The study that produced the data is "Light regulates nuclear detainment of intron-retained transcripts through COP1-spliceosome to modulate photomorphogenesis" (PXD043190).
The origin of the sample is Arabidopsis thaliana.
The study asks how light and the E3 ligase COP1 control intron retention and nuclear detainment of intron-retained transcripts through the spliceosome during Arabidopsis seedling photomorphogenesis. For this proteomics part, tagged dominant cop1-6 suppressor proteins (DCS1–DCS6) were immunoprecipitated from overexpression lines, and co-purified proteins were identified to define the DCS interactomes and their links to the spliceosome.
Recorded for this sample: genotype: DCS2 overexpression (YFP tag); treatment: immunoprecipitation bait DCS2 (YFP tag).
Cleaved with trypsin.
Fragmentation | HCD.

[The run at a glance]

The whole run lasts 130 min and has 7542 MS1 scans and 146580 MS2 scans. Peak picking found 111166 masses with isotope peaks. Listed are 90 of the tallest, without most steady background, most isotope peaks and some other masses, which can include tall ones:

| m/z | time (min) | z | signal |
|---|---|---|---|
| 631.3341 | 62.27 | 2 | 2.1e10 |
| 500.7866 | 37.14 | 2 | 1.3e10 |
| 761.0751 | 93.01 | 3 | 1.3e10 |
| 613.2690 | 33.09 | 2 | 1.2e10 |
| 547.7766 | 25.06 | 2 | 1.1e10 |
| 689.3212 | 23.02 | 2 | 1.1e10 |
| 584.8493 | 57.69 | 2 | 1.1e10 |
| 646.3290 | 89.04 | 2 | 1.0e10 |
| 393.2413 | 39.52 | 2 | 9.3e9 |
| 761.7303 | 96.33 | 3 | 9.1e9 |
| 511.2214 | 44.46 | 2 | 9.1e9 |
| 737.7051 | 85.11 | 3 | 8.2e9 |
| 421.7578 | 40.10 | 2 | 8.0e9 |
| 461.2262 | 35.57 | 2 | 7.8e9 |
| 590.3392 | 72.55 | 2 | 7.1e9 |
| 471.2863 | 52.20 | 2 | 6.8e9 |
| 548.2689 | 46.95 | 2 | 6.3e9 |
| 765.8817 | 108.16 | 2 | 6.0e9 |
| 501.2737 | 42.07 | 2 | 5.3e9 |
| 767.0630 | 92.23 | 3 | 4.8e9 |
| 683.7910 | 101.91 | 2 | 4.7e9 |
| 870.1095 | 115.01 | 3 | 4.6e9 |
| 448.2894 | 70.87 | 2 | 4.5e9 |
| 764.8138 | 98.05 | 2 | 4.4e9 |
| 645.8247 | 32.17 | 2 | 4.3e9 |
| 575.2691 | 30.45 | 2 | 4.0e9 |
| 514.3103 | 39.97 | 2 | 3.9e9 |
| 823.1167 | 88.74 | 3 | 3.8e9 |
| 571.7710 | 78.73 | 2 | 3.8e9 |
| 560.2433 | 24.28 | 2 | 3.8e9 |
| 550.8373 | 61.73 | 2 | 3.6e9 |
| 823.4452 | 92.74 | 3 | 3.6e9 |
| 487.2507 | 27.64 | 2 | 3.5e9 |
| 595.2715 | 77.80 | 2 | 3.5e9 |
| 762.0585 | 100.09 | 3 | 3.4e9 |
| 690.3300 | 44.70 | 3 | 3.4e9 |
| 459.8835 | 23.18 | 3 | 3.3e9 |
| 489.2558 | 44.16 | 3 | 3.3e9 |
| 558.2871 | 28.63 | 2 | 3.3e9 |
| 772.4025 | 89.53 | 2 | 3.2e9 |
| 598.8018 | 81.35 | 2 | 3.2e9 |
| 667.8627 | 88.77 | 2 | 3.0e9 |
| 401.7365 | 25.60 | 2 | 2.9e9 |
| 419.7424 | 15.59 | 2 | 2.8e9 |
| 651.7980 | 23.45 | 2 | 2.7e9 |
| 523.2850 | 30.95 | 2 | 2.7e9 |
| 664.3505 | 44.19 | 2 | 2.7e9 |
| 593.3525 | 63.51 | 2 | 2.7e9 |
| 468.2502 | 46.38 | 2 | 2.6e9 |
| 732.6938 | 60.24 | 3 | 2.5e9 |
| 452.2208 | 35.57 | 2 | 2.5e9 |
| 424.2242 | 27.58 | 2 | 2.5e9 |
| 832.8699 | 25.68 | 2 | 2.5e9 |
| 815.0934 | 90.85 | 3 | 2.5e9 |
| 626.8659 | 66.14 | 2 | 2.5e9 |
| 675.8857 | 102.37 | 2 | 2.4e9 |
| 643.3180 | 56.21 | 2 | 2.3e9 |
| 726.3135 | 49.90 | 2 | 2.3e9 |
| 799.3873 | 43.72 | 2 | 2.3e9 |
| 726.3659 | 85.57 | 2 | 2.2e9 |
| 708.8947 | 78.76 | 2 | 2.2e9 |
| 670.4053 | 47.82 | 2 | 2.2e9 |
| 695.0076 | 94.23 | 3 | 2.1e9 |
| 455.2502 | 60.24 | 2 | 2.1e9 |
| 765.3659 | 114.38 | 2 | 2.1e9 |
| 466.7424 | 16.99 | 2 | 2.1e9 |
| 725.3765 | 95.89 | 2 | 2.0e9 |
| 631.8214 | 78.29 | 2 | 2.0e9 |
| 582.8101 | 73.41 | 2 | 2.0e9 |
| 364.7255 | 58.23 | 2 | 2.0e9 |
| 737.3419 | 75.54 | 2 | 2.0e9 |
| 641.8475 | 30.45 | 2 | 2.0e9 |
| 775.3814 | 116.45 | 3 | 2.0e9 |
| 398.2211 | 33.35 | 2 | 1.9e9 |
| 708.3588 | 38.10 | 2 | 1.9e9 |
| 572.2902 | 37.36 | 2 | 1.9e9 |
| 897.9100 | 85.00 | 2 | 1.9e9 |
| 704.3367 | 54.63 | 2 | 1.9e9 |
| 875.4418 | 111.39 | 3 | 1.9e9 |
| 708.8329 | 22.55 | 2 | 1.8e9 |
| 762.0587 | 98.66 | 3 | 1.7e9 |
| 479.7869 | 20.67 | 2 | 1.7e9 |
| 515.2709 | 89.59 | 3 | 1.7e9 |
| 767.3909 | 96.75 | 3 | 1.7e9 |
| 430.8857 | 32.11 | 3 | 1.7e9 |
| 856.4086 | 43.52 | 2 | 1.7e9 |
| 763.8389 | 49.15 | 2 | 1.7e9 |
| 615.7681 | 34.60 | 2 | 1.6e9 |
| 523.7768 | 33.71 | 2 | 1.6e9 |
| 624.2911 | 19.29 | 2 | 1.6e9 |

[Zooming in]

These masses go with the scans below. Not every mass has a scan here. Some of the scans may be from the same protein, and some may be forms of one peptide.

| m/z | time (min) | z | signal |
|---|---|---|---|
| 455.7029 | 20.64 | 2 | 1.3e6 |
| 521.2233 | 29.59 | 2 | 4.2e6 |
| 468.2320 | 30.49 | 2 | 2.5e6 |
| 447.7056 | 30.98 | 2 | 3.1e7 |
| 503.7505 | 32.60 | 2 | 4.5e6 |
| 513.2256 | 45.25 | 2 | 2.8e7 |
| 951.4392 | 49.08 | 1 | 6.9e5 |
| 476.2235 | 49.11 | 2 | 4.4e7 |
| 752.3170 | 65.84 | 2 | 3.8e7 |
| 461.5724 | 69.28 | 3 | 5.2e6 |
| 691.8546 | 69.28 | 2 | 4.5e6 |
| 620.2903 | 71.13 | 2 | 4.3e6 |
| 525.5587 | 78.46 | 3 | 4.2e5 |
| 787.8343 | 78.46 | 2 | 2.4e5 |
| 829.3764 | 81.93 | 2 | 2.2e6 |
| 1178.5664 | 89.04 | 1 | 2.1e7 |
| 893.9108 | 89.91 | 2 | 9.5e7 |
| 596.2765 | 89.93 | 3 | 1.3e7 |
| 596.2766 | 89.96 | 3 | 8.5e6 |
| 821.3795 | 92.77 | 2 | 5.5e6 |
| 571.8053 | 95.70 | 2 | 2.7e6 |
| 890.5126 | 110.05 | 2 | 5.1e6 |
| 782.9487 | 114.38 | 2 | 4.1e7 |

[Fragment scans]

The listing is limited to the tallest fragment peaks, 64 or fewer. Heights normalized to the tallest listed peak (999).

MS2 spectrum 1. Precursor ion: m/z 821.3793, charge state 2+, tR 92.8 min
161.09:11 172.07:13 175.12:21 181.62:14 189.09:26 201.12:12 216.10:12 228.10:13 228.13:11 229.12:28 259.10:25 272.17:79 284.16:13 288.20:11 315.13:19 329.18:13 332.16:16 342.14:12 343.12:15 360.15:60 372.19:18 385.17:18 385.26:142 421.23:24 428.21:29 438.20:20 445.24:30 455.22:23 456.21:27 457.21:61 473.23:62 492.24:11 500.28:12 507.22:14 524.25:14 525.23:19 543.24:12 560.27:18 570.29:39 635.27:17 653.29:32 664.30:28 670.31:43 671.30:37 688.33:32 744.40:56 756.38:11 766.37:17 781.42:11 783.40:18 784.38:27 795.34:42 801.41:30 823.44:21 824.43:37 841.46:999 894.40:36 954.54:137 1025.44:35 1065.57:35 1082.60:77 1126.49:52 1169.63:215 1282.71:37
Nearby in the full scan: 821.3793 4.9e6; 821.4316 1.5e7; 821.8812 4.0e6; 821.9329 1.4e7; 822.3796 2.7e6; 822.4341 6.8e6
Peaks accounted for: y(4) 492.24 | y(6) +GD 664.30 | y(7) +M 795.34 | y(8) +V 894.40 | y(9) +M 1025.44 | y(10) +T 1126.49 | b(2) +ID 229.12 | b(4)-H2O 385.17 | a(2) 201.12
Peptide call: IDSSLTMVMGDDMVK [0.90]
Protein: Glyceraldehyde-3-phosphate dehydrogenase GAPA1, chloroplastic (GAPA1, P25856) (or a close relative)

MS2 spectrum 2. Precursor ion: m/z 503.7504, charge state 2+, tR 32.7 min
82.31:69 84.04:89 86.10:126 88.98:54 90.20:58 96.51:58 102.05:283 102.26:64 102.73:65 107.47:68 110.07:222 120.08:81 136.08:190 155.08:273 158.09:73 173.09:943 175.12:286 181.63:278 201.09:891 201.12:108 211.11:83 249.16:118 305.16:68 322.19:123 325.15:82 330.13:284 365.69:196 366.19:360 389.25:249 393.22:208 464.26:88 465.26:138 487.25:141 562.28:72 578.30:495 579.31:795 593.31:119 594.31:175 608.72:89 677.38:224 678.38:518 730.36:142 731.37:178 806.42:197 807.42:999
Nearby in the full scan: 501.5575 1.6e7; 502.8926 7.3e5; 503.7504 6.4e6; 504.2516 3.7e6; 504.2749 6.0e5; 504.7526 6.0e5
Peaks accounted for: y(1) +R 175.12 | y(2) +F 322.19 | y(3) +A 393.22 | y(4) +A 464.26 | y(5) +N 578.30 | y(6) +V 677.38 | y(7) +E 806.42 | b(2) +AE 201.09 | b(3) +E 330.13 | y(1)-NH3 158.09 | y(2)-NH3 305.16 | a(2) 173.09 | immonium E-H2O 84.04 | immonium E 102.05 | immonium F 120.08
Peptide call: AEEVNAAFR [0.99]
Protein: Glyceraldehyde-3-phosphate dehydrogenase GAPA1, chloroplastic (GAPA1, P25856) (or a close relative)

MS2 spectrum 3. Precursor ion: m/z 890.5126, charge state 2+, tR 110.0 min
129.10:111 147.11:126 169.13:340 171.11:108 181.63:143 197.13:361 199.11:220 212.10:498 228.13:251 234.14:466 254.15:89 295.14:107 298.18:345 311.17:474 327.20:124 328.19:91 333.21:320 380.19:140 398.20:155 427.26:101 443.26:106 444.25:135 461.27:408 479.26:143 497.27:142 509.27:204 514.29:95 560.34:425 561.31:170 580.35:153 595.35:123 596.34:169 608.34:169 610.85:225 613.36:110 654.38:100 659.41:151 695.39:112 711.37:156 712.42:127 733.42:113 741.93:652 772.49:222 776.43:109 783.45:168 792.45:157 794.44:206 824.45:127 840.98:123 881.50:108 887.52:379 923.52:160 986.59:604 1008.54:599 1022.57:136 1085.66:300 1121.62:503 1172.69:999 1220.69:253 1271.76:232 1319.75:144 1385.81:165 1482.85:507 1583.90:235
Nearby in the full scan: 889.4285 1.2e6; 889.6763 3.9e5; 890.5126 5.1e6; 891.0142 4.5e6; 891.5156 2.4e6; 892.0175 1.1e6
Peaks accounted for: y(1) +K 147.11 | y(2) +S 234.14 | y(3) +V 333.21 | y(4) +Q 461.27 | y(5) +V 560.34 | y(6) +V 659.41 | y(7) +L 772.49 | y(8) +D 887.52 | y(9) +V 986.59 | y(10) +V 1085.66 | y(11) +S 1172.69 | y(12) +V 1271.76 | y(13) +N 1385.81 | y(14) +P 1482.85 | y(14)²⁺ 741.93 | y(15) +T 1583.90 | y(15)²⁺ 792.45 | y(16)²⁺ +P 840.98 | b(2) +VP 197.13 | b(3) +T 298.18 | b(5) +PN 509.27 | b(6) +V 608.34 | b(8) +SV 794.44 | b(10) +VD 1008.54 | b(11) +L 1121.62 | b(12) +V 1220.69 | b(13) +V 1319.75 | y(1)-H2O 129.10 | y(4)-H2O 443.26 | y(4)-NH3 444.25 | y(14)-NH3²⁺ 733.42 | y(15)-H2O²⁺ 783.45 | b(8)-H2O 776.43 | a(2) 169.13 | a(6) 580.35 | p-H2O²⁺ 881.50 | internal PT-CO 171.11 | internal PT 199.11 | internal PN 212.10 | internal VQ 228.13 | internal PNV 311.17 | internal VVQ 327.20 | internal VDL 328.19 | internal PNVS 398.20 | internal VVDL 427.26 | internal PNVSV 497.27 | internal PNVSVV 596.34
Peptide call: VPTPNVSVVDLVVQVSK [0.99]
Protein: Glyceraldehyde-3-phosphate dehydrogenase GAPA1, chloroplastic (GAPA1, P25856) (or a close relative)

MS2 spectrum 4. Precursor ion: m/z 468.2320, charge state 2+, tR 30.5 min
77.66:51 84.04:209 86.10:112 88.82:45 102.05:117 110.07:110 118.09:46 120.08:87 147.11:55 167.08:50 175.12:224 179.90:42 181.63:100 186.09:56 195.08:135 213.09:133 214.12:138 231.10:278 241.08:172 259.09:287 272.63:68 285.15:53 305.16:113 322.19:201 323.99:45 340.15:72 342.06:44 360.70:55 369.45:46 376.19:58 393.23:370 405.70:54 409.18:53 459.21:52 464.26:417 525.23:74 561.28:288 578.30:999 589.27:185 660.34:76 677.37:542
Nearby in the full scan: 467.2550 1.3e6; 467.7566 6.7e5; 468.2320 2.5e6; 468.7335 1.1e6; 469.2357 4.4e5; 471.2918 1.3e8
Compared with scan 2, this peptide measures about 71.04 Da lighter. Recurring here: that scan's y(1), y(2), y(3), y(4), y(5) and y(6). Moved by the same mass: scan 2's b(3) to 259.09 (b(2) here).
Peaks accounted for: y(1) +R 175.12 | y(2) +F 322.19 | y(3) +A 393.23 | y(4) +A 464.26 | y(5) +N 578.30 | y(6) +V 677.37 | b(2) +EE 259.09 | y(2)-NH3 305.16 | y(3)-NH3 376.19 | y(5)-NH3 561.28 | b(2)-H2O 241.08 | b(3)-H2O 340.15 | b(5)-H2O 525.23 | a(1) 102.05 | a(2) 231.10 | internal NA 186.09 | internal VN 214.12 | internal VNA 285.15 | immonium E-H2O 84.04 | immonium F 120.08
Peptide call: EEVNAAFR [0.99]
Protein: Glyceraldehyde-3-phosphate dehydrogenase GAPA1, chloroplastic (GAPA1, P25856) (or a close relative)

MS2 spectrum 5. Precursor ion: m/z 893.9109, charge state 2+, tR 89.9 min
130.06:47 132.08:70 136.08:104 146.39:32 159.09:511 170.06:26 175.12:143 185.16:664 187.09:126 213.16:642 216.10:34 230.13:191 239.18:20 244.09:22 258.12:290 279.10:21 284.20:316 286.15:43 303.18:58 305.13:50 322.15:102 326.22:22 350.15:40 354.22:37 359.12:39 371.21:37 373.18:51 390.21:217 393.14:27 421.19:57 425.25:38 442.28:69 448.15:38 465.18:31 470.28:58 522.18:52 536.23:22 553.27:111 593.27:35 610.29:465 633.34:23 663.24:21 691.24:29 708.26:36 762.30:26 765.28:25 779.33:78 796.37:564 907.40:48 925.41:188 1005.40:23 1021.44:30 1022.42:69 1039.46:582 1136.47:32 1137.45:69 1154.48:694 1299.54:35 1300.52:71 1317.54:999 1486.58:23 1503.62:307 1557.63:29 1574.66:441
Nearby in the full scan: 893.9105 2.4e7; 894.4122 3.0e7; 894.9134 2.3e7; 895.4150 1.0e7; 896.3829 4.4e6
Peaks accounted for: y(1) +R 175.12 | y(2) +Q 303.18 | y(3) +S 390.21 | y(4) +Y 553.27 | y(5) +G 610.29 | y(6) +W 796.37 | y(7) +E 925.41 | y(8) +N 1039.46 | y(9) +D 1154.48 | y(10) +Y 1317.54 | y(11) +W 1503.62 | y(12) +A 1574.66 | b(2) +VI 213.16 | b(3) +A 284.20 | b(4) +W 470.28 | b(5) +Y 633.34 | y(2)-NH3 286.15 | y(3)-NH3 373.18 | y(5)-NH3 593.27 | y(7)-H2O 907.40 | y(8)-H2O 1021.44 | y(8)-NH3 1022.42 | y(9)-H2O 1136.47 | y(9)-NH3 1137.45 | y(10)-H2O 1299.54 | y(10)-NH3 1300.52 | y(12)-NH3 1557.63 | a(2) 185.16 | a(4) 442.28 | internal SQ 216.10 | internal AW-CO 230.13 | internal NE 244.09 | internal AW 258.12 | internal YD 279.10 | internal WY-CO 322.15 | internal WY 350.15 | internal DNE 359.12 | internal IAW 371.21 | internal YDN 393.14 | internal AWY 421.19 | internal WYD 465.18 | internal YDNE 522.18 | immonium Y 136.08 | immonium W 159.09
Peptide call: VIAWYDNEWGYSQR [0.99]
Protein: Glyceraldehyde-3-phosphate dehydrogenase GAPA1, chloroplastic (GAPA1, P25856) (or a close relative)

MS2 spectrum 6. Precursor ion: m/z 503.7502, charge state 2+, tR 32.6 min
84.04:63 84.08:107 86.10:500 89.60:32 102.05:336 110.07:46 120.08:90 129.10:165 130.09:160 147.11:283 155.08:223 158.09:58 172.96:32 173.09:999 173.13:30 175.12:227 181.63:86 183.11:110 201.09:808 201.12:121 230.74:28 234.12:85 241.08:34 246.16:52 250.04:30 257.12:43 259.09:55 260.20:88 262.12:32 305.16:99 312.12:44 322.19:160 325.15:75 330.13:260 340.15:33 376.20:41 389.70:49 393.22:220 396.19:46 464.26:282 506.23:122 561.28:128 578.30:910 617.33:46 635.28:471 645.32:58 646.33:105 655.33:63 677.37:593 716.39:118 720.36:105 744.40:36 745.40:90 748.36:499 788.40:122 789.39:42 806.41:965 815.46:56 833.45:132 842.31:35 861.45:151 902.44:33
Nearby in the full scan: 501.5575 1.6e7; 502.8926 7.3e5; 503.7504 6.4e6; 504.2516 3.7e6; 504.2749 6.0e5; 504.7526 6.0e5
The same precursor as scan 2 and at about the same time. Recurring here: scan 2's b(3), y(1), y(2), y(3), y(4), y(5), y(6) and y(7).
Peaks accounted for: y(1) +R 175.12 | y(2) +F 322.19 | y(3) +A 393.22 | y(4) +A 464.26 | y(5) +N 578.30 | y(6) +V 677.37 | y(7) +E 806.41 | b(2) +AE 201.09 | b(3) +E 330.13 | y(1)-NH3 158.09 | y(2)-NH3 305.16 | y(3)-NH3 376.20 | y(5)-NH3 561.28 | y(7)-H2O 788.40 | y(7)-NH3 789.39 | b(3)-H2O 312.12 | a(2) 173.09 | internal EE-H2O 241.08 | internal NAA 257.12 | internal EE 259.09 | immonium E-H2O 84.04 | immonium E 102.05 | immonium F 120.08
Peptide call: AEEVNAAFR [0.99]
Protein: Glyceraldehyde-3-phosphate dehydrogenase GAPA1, chloroplastic (GAPA1, P25856) (or a close relative)

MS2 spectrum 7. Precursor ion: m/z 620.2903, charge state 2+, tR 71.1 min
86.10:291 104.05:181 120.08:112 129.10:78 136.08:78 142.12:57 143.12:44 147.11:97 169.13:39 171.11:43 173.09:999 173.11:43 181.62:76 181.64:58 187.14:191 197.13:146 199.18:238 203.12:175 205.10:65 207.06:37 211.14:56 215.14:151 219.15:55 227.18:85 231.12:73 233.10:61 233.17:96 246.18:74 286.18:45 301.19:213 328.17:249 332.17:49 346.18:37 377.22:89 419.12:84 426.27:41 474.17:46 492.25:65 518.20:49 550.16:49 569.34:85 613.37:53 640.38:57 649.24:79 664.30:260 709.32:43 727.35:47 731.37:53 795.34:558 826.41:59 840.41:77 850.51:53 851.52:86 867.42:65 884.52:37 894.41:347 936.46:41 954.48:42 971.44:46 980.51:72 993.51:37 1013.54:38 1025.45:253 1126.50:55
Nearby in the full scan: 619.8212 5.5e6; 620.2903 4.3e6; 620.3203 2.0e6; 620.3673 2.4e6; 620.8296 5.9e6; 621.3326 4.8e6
Against scan 1, this peptide measures about 402.18 Da lighter. The peaks in common include that scan's y(4), y(6), y(7), y(8), y(9) and y(10).
Peaks accounted for: y(1) +K 147.11 | y(2) +V 246.18 | y(3) +M 377.22 | y(4) +D 492.25 | y(6) +GD 664.30 | y(7) +M 795.34 | y(8) +V 894.41 | y(9) +M 1025.45 | y(10) +T 1126.50 | b(2) +LT 215.14 | b(3) +M 346.18 | y(1)-H2O 129.10 | b(2)-H2O 197.13 | b(3)-H2O 328.17 | a(2) 187.14 | internal MV-CO 203.12 | internal TM-CO 205.10 | internal MV 231.12 | internal TM 233.10 | internal TMV 332.17 | internal MGDD 419.12 | immonium L/I 86.10 | immonium M 104.05
Peptide call: LTMVMGDDMVK [0.99]
Protein: Glyceraldehyde-3-phosphate dehydrogenase GAPA1, chloroplastic (GAPA1, P25856) (or a close relative)

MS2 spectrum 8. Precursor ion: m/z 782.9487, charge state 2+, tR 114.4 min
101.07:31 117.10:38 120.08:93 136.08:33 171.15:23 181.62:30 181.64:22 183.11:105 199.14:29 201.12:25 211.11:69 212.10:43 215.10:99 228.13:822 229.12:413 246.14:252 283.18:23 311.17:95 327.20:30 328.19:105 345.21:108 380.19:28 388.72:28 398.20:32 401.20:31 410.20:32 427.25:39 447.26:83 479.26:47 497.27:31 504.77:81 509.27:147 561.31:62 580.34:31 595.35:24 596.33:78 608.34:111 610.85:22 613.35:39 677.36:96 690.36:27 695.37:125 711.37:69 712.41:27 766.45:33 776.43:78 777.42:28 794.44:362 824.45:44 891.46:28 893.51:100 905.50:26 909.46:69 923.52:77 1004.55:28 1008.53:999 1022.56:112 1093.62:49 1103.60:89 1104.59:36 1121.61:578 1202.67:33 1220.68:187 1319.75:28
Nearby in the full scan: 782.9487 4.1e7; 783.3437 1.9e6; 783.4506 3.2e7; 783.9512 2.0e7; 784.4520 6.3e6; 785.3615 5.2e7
Against scan 3, the neutral mass is about 215.13 Da lighter. Shared peaks include that scan's b(5), b(6), b(8), b(10), b(11), b(12) and b(13). Moved by the same mass: that scan's y(4) to 246.14 (y(2) here), y(5) to 345.21 (y(3) here).
Peaks accounted for: y(2) +QV 246.14 | y(3) +V 345.21 | b(5) 509.27 | b(6) +V 608.34 | b(7) +S 695.37 | b(8) +V 794.44 | b(9) +V 893.51 | b(10) +D 1008.53 | b(11) +L 1121.61 | b(12) +V 1220.68 | b(13) +V 1319.75 | y(2)-H2O 228.13 | y(2)-NH3 229.12 | y(3)-H2O 327.20 | y(3)-NH3 328.19 | y(4)-NH3 427.25 | b(7)-H2O 677.36 | b(8)-H2O 776.43 | b(8)-NH3 777.42 | b(11)-H2O 1103.60 | b(11)-NH3 1104.59 | b(12)-H2O 1202.67 | a(8) 766.45 | a(11) 1093.62 | internal VV-CO 171.15 | internal VV 199.14 | internal PN 212.10 | internal VD 215.10 | internal PNV 311.17 | internal PNVS 398.20 | internal SVVD 401.20 | internal PTPN 410.20 | internal PNVSV 497.27 | immonium Q 101.07
Peptide call: VPTPNVSVVDLVVQV [0.90]; else PVTPNVSVVDLVVQV [0.10]
These differ by one swap of neighbours.
Protein: Glyceraldehyde-3-phosphate dehydrogenase GAPA1, chloroplastic (GAPA1, P25856) (or a close relative)

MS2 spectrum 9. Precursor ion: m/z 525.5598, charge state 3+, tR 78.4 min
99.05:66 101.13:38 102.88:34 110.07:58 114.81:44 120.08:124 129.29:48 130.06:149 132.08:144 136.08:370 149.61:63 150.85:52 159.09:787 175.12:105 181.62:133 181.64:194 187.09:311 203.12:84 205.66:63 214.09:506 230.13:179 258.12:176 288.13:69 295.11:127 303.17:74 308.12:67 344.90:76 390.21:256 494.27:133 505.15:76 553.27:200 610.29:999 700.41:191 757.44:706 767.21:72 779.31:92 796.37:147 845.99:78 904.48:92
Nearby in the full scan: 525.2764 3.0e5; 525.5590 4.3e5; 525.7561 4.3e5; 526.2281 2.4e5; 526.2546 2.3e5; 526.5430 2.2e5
Relative to scan 5, this peptide measures about 212.15 Da lighter. Recurring here: that scan's y(1), y(2), y(3), y(4), y(5) and y(6). Shifted by that mass: scan 5's b(4) to 258.12 (b(2) here).
Peaks accounted for: y(1) +R 175.12 | y(2) +Q 303.17 | y(3) +S 390.21 | y(4) +Y 553.27 | y(5) +G 610.29 | y(6) +W 796.37 | b(2) +AW 258.12 | a(2) 230.13 | internal GYS 308.12 | immonium Y 136.08 | immonium W 159.09
Peptide call: AWYDNEWGYSQR [0.99]
Protein: Glyceraldehyde-3-phosphate dehydrogenase GAPA1, chloroplastic (GAPA1, P25856) (or a close relative)

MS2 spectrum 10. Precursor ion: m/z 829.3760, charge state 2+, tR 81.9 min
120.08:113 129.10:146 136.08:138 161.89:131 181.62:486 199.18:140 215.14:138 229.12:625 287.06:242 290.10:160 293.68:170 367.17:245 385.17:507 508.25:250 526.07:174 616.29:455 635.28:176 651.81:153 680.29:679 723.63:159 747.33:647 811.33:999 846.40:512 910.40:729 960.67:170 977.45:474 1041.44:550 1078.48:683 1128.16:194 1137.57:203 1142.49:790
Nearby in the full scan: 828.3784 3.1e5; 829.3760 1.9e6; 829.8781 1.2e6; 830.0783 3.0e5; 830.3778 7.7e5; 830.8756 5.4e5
Against scan 1, the neutral mass is about 15.99 Da heavier. Recurring here: that scan's b(2). Moved by the same mass: that scan's y(4) to 508.25, y(6) to 680.29, y(7) to 811.33, y(8) to 910.40, y(9) to 1041.44.
Peaks accounted for: y(4) 508.25 | y(6) +GD 680.29 | y(7) +M 811.33 | y(8) +V 910.40 | y(9) +M 1041.44 | y(10) +T 1142.49 | b(2) +ID 229.12 | y(1)-H2O 129.10 | y(6)-CH4SO 616.29 | y(7)-CH4SO 747.33 | y(8)-CH4SO 846.40 | y(9)-CH4SO 977.45 | y(10)-CH4SO 1078.48 | b(4)-H2O 385.17 | internal LT 215.14 | internal DSS 290.10
Peptide call: IDSSLTMVMGDDM[+15.9949]VK [0.99]
Protein: Glyceraldehyde-3-phosphate dehydrogenase GAPA1, chloroplastic (GAPA1, P25856) (or a close relative)

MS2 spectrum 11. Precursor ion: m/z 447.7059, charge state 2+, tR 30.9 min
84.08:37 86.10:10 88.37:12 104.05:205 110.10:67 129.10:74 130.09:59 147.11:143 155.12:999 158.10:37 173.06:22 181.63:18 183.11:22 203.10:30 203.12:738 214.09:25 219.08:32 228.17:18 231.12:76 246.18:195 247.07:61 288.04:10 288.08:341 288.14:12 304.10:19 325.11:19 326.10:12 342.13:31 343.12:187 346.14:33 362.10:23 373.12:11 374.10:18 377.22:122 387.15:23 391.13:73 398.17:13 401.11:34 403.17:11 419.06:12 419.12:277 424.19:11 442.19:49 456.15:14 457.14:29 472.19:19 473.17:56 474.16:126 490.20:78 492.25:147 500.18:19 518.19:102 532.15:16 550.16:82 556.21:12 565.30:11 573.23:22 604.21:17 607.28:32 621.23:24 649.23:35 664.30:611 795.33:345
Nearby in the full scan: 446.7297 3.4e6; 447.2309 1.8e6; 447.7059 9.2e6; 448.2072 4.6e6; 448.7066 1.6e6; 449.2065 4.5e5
Compared with scan 7, this peptide measures about 345.17 Da lighter. Shared peaks include that scan's y(1), y(2), y(3), y(4), y(6) and y(7).
Peaks accounted for: y(1) +K 147.11 | y(2) +V 246.18 | y(3) +M 377.22 | y(4) +D 492.25 | y(5) +D 607.28 | y(6) +G 664.30 | y(7) +M 795.33 | y(7)²⁺ 398.17 | b(2) +VM 231.12 | b(3) +G 288.14 | b(4) +D 403.17 | b(5) +D 518.19 | b(6) +M 649.23 | y(1)-H2O 129.10 | y(1)-NH3 130.09 | y(2)-H2O 228.17 | b(5)-H2O 500.18 | a(2) 203.12 | a(5) 490.20 | a(6) 621.23 | internal GD 173.06 | internal DM-CO 219.08 | internal DM 247.07 | internal GDD 288.08 | internal MGD 304.10 | internal DMV 346.14 | internal DDM 362.10 | internal MGDD 419.12 | immonium K-NH3 84.08 | immonium M 104.05
Peptide call: VMGDDMVK [0.99]
Protein: Glyceraldehyde-3-phosphate dehydrogenase GAPA1, chloroplastic (GAPA1, P25856) (or a close relative)

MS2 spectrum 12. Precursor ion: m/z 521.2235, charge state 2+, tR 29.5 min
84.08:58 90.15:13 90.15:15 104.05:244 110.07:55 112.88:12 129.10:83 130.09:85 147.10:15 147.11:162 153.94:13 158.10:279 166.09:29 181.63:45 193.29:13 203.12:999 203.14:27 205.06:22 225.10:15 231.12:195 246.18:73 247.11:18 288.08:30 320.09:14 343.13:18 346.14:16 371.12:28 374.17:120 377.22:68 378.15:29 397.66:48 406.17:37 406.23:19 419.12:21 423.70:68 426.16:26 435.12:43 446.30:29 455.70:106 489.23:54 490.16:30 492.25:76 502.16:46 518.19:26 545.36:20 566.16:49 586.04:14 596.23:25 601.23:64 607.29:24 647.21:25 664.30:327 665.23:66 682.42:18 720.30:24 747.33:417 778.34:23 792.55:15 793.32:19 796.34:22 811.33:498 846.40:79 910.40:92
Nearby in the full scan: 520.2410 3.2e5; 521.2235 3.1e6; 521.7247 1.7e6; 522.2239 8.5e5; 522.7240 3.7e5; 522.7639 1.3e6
Against scan 11, this peptide measures about 147.04 Da heavier. The peaks in common include scan 11's y(1), y(2), y(3), y(4) and y(6). Moved by the same mass: scan 11's b(2) to 378.15 (b(3) here), b(5) to 665.23 (b(6) here).
Peaks accounted for: y(1) +K 147.11 | y(2) +V 246.18 | y(3) +M 377.22 | y(4) +D 492.25 | y(6) +GD 664.30 | y(7) +M[+15.9949] 811.33 | y(7)²⁺ 406.17 | y(8) +V 910.40 | y(8)²⁺ 455.70 | b(2) +MV 231.12 | b(3) +M[+15.9949] 378.15 | b(6) +GDD 665.23 | y(1)-H2O 129.10 | y(1)-NH3 130.09 | y(7)-CH4SO 747.33 | y(7)-H2O 793.32 | y(7)-CH4SO²⁺ 374.17 | y(7)-NH3²⁺ 397.66 | y(8)-CH4SO 846.40 | y(8)-CH4SO²⁺ 423.70 | b(6)-CH4SO 601.23 | b(6)-H2O 647.21 | a(2) 203.12 | p-CH4SO²⁺ 489.23 | internal M[+15.9949]G 205.06 | internal VM[+15.9949] 247.11 | internal GDD 288.08 | internal M[+15.9949]GD 320.09 | internal DMV 346.14 | internal GDDM 419.12 | internal M[+15.9949]GDD 435.12 | immonium K-NH3 84.08 | immonium M 104.05
Peptide call: MVM[+15.9949]GDDMVK [0.99]
Protein: Glyceraldehyde-3-phosphate dehydrogenase GAPA1, chloroplastic (GAPA1, P25856) (or a close relative)

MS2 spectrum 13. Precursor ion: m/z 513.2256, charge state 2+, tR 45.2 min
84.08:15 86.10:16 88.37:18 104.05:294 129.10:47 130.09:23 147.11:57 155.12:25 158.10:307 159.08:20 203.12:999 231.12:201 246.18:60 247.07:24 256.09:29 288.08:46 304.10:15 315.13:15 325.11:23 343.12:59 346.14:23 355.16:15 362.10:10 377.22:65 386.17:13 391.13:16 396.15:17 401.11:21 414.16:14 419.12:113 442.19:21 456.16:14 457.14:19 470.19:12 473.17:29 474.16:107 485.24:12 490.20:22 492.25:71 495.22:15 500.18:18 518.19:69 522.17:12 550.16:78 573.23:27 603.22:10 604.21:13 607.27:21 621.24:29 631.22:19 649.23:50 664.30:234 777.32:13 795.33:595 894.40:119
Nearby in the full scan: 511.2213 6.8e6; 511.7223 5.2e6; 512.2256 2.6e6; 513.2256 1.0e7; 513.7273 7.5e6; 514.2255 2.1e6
Compared with scan 12, this peptide measures about 16.00 Da lighter. Recurring here: that scan's b(2), y(1), y(2), y(3), y(4) and y(6). Moved by the same mass: scan 12's b(6) to 649.23, y(7) to 795.33, y(8) to 894.40.
Peaks accounted for: y(1) +K 147.11 | y(2) +V 246.18 | y(3) +M 377.22 | y(4) +D 492.25 | y(5) +D 607.27 | y(6) +G 664.30 | y(7) +M 795.33 | y(8) +V 894.40 | b(2) +MV 231.12 | b(6) 649.23 | y(1)-H2O 129.10 | y(1)-NH3 130.09 | y(7)-H2O 777.32 | b(6)-H2O 631.22 | a(2) 203.12 | a(6) 621.24 | internal DM 247.07 | internal GDD 288.08 | internal MGD 304.10 | internal DMV 346.14 | internal DDM 362.10 | internal MGDD 419.12 | immonium K-NH3 84.08 | immonium M 104.05
Peptide call: MVMGDDMVK [0.99]
Protein: Glyceraldehyde-3-phosphate dehydrogenase GAPA1, chloroplastic (GAPA1, P25856) (or a close relative)

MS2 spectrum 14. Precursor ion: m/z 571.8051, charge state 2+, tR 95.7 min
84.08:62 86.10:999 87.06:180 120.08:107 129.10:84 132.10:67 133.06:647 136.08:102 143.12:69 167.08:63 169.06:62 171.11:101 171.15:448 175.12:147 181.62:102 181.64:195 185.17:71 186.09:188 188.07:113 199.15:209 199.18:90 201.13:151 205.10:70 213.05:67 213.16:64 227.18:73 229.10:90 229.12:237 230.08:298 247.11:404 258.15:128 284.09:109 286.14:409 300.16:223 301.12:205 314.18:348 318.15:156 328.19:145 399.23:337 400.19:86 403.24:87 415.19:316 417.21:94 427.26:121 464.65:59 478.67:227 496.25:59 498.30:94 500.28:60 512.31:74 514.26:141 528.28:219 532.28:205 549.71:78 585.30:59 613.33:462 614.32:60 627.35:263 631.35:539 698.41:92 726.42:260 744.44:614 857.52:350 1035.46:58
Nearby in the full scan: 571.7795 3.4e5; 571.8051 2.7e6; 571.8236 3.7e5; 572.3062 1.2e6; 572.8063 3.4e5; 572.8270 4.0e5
Peaks accounted for: y(1) +N 133.06 | y(2) +N 247.11 | y(3) +A 318.15 | y(4) +V 417.21 | b(2) +VV 199.15 | b(3) +D 314.18 | b(4) +L 427.26 | b(5) +A 498.30 | b(6) +D 613.33 | b(7) +I 726.42 | y(2)-H2O 229.10 | y(2)-NH3 230.08 | y(3)-NH3 301.12 | y(4)-NH3 400.19 | a(2) 171.15 | internal DLA 300.16 | internal VDL 328.19 | internal VDLA 399.23 | internal DLAD 415.19 | immonium L/I 86.10 | immonium N 87.06
Peptide call: VVDLADIVANN [0.99]
Protein: Glyceraldehyde-3-phosphate dehydrogenase GAPA1, chloroplastic (GAPA1, P25856) (or a close relative)

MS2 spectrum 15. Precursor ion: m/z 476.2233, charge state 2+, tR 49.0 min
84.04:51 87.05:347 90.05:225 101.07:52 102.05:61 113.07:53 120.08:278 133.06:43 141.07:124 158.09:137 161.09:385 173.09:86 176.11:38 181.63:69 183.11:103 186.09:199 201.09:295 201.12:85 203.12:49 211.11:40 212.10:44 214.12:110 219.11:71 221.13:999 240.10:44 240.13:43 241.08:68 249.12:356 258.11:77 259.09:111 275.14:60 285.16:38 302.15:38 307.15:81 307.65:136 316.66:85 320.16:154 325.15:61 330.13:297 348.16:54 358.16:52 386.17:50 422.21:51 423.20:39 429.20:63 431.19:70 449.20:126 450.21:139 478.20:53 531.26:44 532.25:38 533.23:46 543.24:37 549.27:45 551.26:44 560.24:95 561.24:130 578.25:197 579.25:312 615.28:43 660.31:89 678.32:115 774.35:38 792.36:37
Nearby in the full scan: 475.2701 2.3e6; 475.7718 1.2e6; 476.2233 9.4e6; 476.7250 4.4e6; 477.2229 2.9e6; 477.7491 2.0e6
Peaks accounted for: y(1) +A 90.05 | y(2) +A 161.09 | y(3) +N 275.14 | b(2) +TF 249.12 | b(3) +A 320.16 | b(4) +E 449.20 | b(5) +E 578.25 | y(3)-NH3 258.11 | b(3)-H2O 302.15 | b(4)-H2O 431.19 | b(5)-H2O 560.24 | a(2) 221.13 | internal NA-CO 158.09 | internal AE-CO 173.09 | internal NA 186.09 | internal AE 201.09 | internal VN 214.12 | internal FA 219.11 | internal EE-H2O 241.08 | internal EE 259.09 | internal VNA 285.16 | internal AEE 330.13 | internal FAE 348.16 | internal EEV 358.16 | internal AEEV 429.20 | immonium E-H2O 84.04 | immonium N 87.05 | immonium E 102.05 | immonium F 120.08
Peptide call: TFAEEVNAA [0.99]
Protein: Glyceraldehyde-3-phosphate dehydrogenase GAPA1, chloroplastic (GAPA1, P25856) (or a close relative)

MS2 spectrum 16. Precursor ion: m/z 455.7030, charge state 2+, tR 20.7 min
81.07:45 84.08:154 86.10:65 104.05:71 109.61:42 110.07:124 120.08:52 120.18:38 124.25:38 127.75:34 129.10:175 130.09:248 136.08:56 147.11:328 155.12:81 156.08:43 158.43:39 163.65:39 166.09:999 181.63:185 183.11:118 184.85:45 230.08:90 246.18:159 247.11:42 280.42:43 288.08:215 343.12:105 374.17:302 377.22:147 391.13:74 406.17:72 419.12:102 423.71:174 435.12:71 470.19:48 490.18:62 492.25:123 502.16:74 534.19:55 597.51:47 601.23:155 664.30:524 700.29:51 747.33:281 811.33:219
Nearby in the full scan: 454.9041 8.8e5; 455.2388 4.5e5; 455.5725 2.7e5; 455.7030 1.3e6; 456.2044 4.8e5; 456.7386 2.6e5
Relative to scan 11, this peptide measures about 15.99 Da heavier. Shared peaks include scan 11's y(1), y(2), y(3), y(4) and y(6). Moved by the same mass, divided by the ion's charge: scan 11's b(2) to 247.11, b(5) to 534.19, y(7) to 811.33, y(7)²⁺ to 406.17.
Peaks accounted for: y(1) +K 147.11 | y(2) +V 246.18 | y(3) +M 377.22 | y(4) +D 492.25 | y(6) +GD 664.30 | y(7) +M[+15.9949] 811.33 | y(7)²⁺ 406.17 | b(2) +VM[+15.9949] 247.11 | b(5) +GDD 534.19 | y(1)-H2O 129.10 | y(1)-NH3 130.09 | y(7)-CH4SO 747.33 | y(7)-CH4SO²⁺ 374.17 | b(2)-CH4SO 183.11 | b(6)-CH4SO 601.23 | b(7)-CH4SO 700.29 | p-CH4SO²⁺ 423.71 | internal GDD 288.08 | internal GDDM 419.12 | internal M[+15.9949]GDD 435.12 | immonium K-NH3 84.08 | immonium M 104.05
Peptide call: VM[+15.9949]GDDMVK [0.99]
Protein: Glyceraldehyde-3-phosphate dehydrogenase GAPA1, chloroplastic (GAPA1, P25856) (or a close relative)

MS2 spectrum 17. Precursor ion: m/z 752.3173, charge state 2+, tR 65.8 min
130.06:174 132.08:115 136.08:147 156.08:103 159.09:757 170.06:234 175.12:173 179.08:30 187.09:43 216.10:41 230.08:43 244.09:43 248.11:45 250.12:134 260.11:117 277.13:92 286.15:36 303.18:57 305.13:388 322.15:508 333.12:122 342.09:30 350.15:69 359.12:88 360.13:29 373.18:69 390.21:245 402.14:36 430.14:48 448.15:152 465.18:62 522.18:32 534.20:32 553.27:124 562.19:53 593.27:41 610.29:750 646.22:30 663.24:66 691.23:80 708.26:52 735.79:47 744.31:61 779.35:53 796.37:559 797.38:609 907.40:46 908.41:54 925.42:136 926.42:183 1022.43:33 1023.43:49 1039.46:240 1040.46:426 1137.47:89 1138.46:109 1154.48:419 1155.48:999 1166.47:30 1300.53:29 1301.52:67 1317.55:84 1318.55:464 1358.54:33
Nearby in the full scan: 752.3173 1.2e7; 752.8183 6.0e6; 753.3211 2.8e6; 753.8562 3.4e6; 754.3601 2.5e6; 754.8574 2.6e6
Compared with scan 9, the neutral mass is about 71.04 Da lighter. Recurring here: that scan's y(1), y(2), y(3), y(4), y(5) and y(6).
Peaks accounted for: y(1) +R 175.12 | y(2) +Q 303.18 | y(3) +S 390.21 | y(4) +Y 553.27 | y(5) +G 610.29 | y(6) +W 796.37 | y(7) +E 925.42 | y(8) +N 1039.46 | y(9) +D 1154.48 | y(10) +Y 1317.55 | b(2) +WY 350.15 | b(3) +D 465.18 | b(5) +NE 708.26 | y(2)-NH3 286.15 | y(3)-NH3 373.18 | y(5)-NH3 593.27 | y(6)-NH3 779.35 | y(7)-H2O 907.40 | y(8)-NH3 1022.43 | y(9)-NH3 1137.47 | y(10)-NH3 1300.53 | b(4)-NH3 562.19 | b(5)-NH3 691.23 | a(2) 322.15 | internal SQ 216.10 | internal DN 230.08 | internal NE 244.09 | internal DNE 359.12 | internal YDNE 522.18 | immonium Y 136.08 | immonium W 159.09
Peptide call: WYDNEWGYSQR [0.99]
Protein: Glyceraldehyde-3-phosphate dehydrogenase GAPA1, chloroplastic (GAPA1, P25856) (or a close relative)

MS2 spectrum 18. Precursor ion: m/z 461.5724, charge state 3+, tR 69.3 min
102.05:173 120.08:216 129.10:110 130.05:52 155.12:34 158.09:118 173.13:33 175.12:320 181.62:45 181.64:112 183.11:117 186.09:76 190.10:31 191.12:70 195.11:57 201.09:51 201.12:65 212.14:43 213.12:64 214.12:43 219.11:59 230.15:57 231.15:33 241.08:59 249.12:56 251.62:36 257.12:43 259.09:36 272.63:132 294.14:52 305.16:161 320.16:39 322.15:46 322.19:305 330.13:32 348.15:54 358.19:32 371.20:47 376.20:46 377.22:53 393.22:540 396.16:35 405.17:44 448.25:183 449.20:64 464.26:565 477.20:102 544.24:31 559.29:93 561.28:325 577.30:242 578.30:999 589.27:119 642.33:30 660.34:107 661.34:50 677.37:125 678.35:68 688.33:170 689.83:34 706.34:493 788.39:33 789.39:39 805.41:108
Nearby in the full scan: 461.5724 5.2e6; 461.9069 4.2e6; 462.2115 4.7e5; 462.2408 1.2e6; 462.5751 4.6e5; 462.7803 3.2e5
Against scan 2, this peptide measures about 376.21 Da heavier. The peaks in common include that scan's y(1), y(2), y(3), y(4), y(5) and y(6). Moved by the same mass: that scan's b(2) to 577.30 (b(5) here), b(3) to 706.34 (b(6) here).
Peaks accounted for: y(1) +R 175.12 | y(2) +F 322.19 | y(3) +A 393.22 | y(4) +A 464.26 | y(5) +N 578.30 | y(6) +V 677.37 | b(2) +KT 230.15 | b(3) +F 377.22 | b(4) +A 448.25 | b(5) +E 577.30 | b(6) +E 706.34 | b(7) +V 805.41 | y(1)-NH3 158.09 | y(2)-NH3 305.16 | y(3)-NH3 376.20 | y(5)-NH3 561.28 | y(6)-NH3 660.34 | y(7)-NH3 789.39 | b(2)-H2O 212.14 | b(2)-NH3 213.12 | b(5)-H2O 559.29 | b(6)-H2O 688.33 | internal NA 186.09 | internal FA-CO 191.12 | internal AE 201.09 | internal VN 214.12 | internal FA 219.11 | internal EE-H2O 241.08 | internal TF 249.12 | internal NAA 257.12 | internal EE 259.09 | internal TFA 320.16 | internal AEE 330.13 | internal FAE 348.15 | internal TFAE 449.20 | internal FAEE 477.20 | immonium E 102.05 | immonium F 120.08
Peptide call: KTFAEEVNAAFR [0.99]
Protein: Glyceraldehyde-3-phosphate dehydrogenase GAPA1, chloroplastic (GAPA1, P25856) (or a close relative)

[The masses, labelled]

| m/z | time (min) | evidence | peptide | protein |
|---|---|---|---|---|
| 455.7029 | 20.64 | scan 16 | VM[+15.9949]GDDMVK | GAPA1 (or a close relative) |
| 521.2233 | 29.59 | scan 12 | MVM[+15.9949]GDDMVK | GAPA1 (or a close relative) |
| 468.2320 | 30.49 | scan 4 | EEVNAAFR | GAPA1 (or a close relative) |
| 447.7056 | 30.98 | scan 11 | VMGDDMVK | GAPA1 (or a close relative) |
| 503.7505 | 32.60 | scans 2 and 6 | AEEVNAAFR | GAPA1 (or a close relative) |
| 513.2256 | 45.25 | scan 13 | MVMGDDMVK | GAPA1 (or a close relative) |
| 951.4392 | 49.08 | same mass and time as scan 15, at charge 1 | TFAEEVNAA | GAPA1 (or a close relative) |
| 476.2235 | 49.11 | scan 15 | TFAEEVNAA | GAPA1 (or a close relative) |
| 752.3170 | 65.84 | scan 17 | WYDNEWGYSQR | GAPA1 (or a close relative) |
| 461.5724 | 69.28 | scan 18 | KTFAEEVNAAFR | GAPA1 (or a close relative) |
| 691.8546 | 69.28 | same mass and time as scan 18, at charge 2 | KTFAEEVNAAFR | GAPA1 (or a close relative) |
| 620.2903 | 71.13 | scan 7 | LTMVMGDDMVK | GAPA1 (or a close relative) |
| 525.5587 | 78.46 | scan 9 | AWYDNEWGYSQR | GAPA1 (or a close relative) |
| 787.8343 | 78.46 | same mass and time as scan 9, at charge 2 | AWYDNEWGYSQR | GAPA1 (or a close relative) |
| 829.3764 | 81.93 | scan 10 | IDSSLTMVMGDDM[+15.9949]VK | GAPA1 (or a close relative) |
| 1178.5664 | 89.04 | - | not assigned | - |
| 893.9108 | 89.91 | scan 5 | VIAWYDNEWGYSQR | GAPA1 (or a close relative) |
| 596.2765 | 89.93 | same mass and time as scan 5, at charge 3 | VIAWYDNEWGYSQR | GAPA1 (or a close relative) |
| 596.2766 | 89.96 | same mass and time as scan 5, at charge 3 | VIAWYDNEWGYSQR | GAPA1 (or a close relative) |
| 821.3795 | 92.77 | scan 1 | IDSSLTMVMGDDMVK | GAPA1 (or a close relative) |
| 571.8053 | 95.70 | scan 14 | VVDLADIVANN | GAPA1 (or a close relative) |
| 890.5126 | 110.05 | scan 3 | VPTPNVSVVDLVVQVSK | GAPA1 (or a close relative) |
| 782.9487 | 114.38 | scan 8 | VPTPNVSVVDLVVQV | GAPA1 (or a close relative) |

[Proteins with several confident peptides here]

- Scans 1, 2, 3, 4, 5, 6, 7, 8, 9, 10, 11, 12, 13, 14, 15, 16, 17 and 18: 14 peptides of Glyceraldehyde-3-phosphate dehydrogenase GAPA1, chloroplastic (GAPA1, P25856). These scans cover residues 295-323 and 355-394 of its 396 residues. Each could also come from a close relative.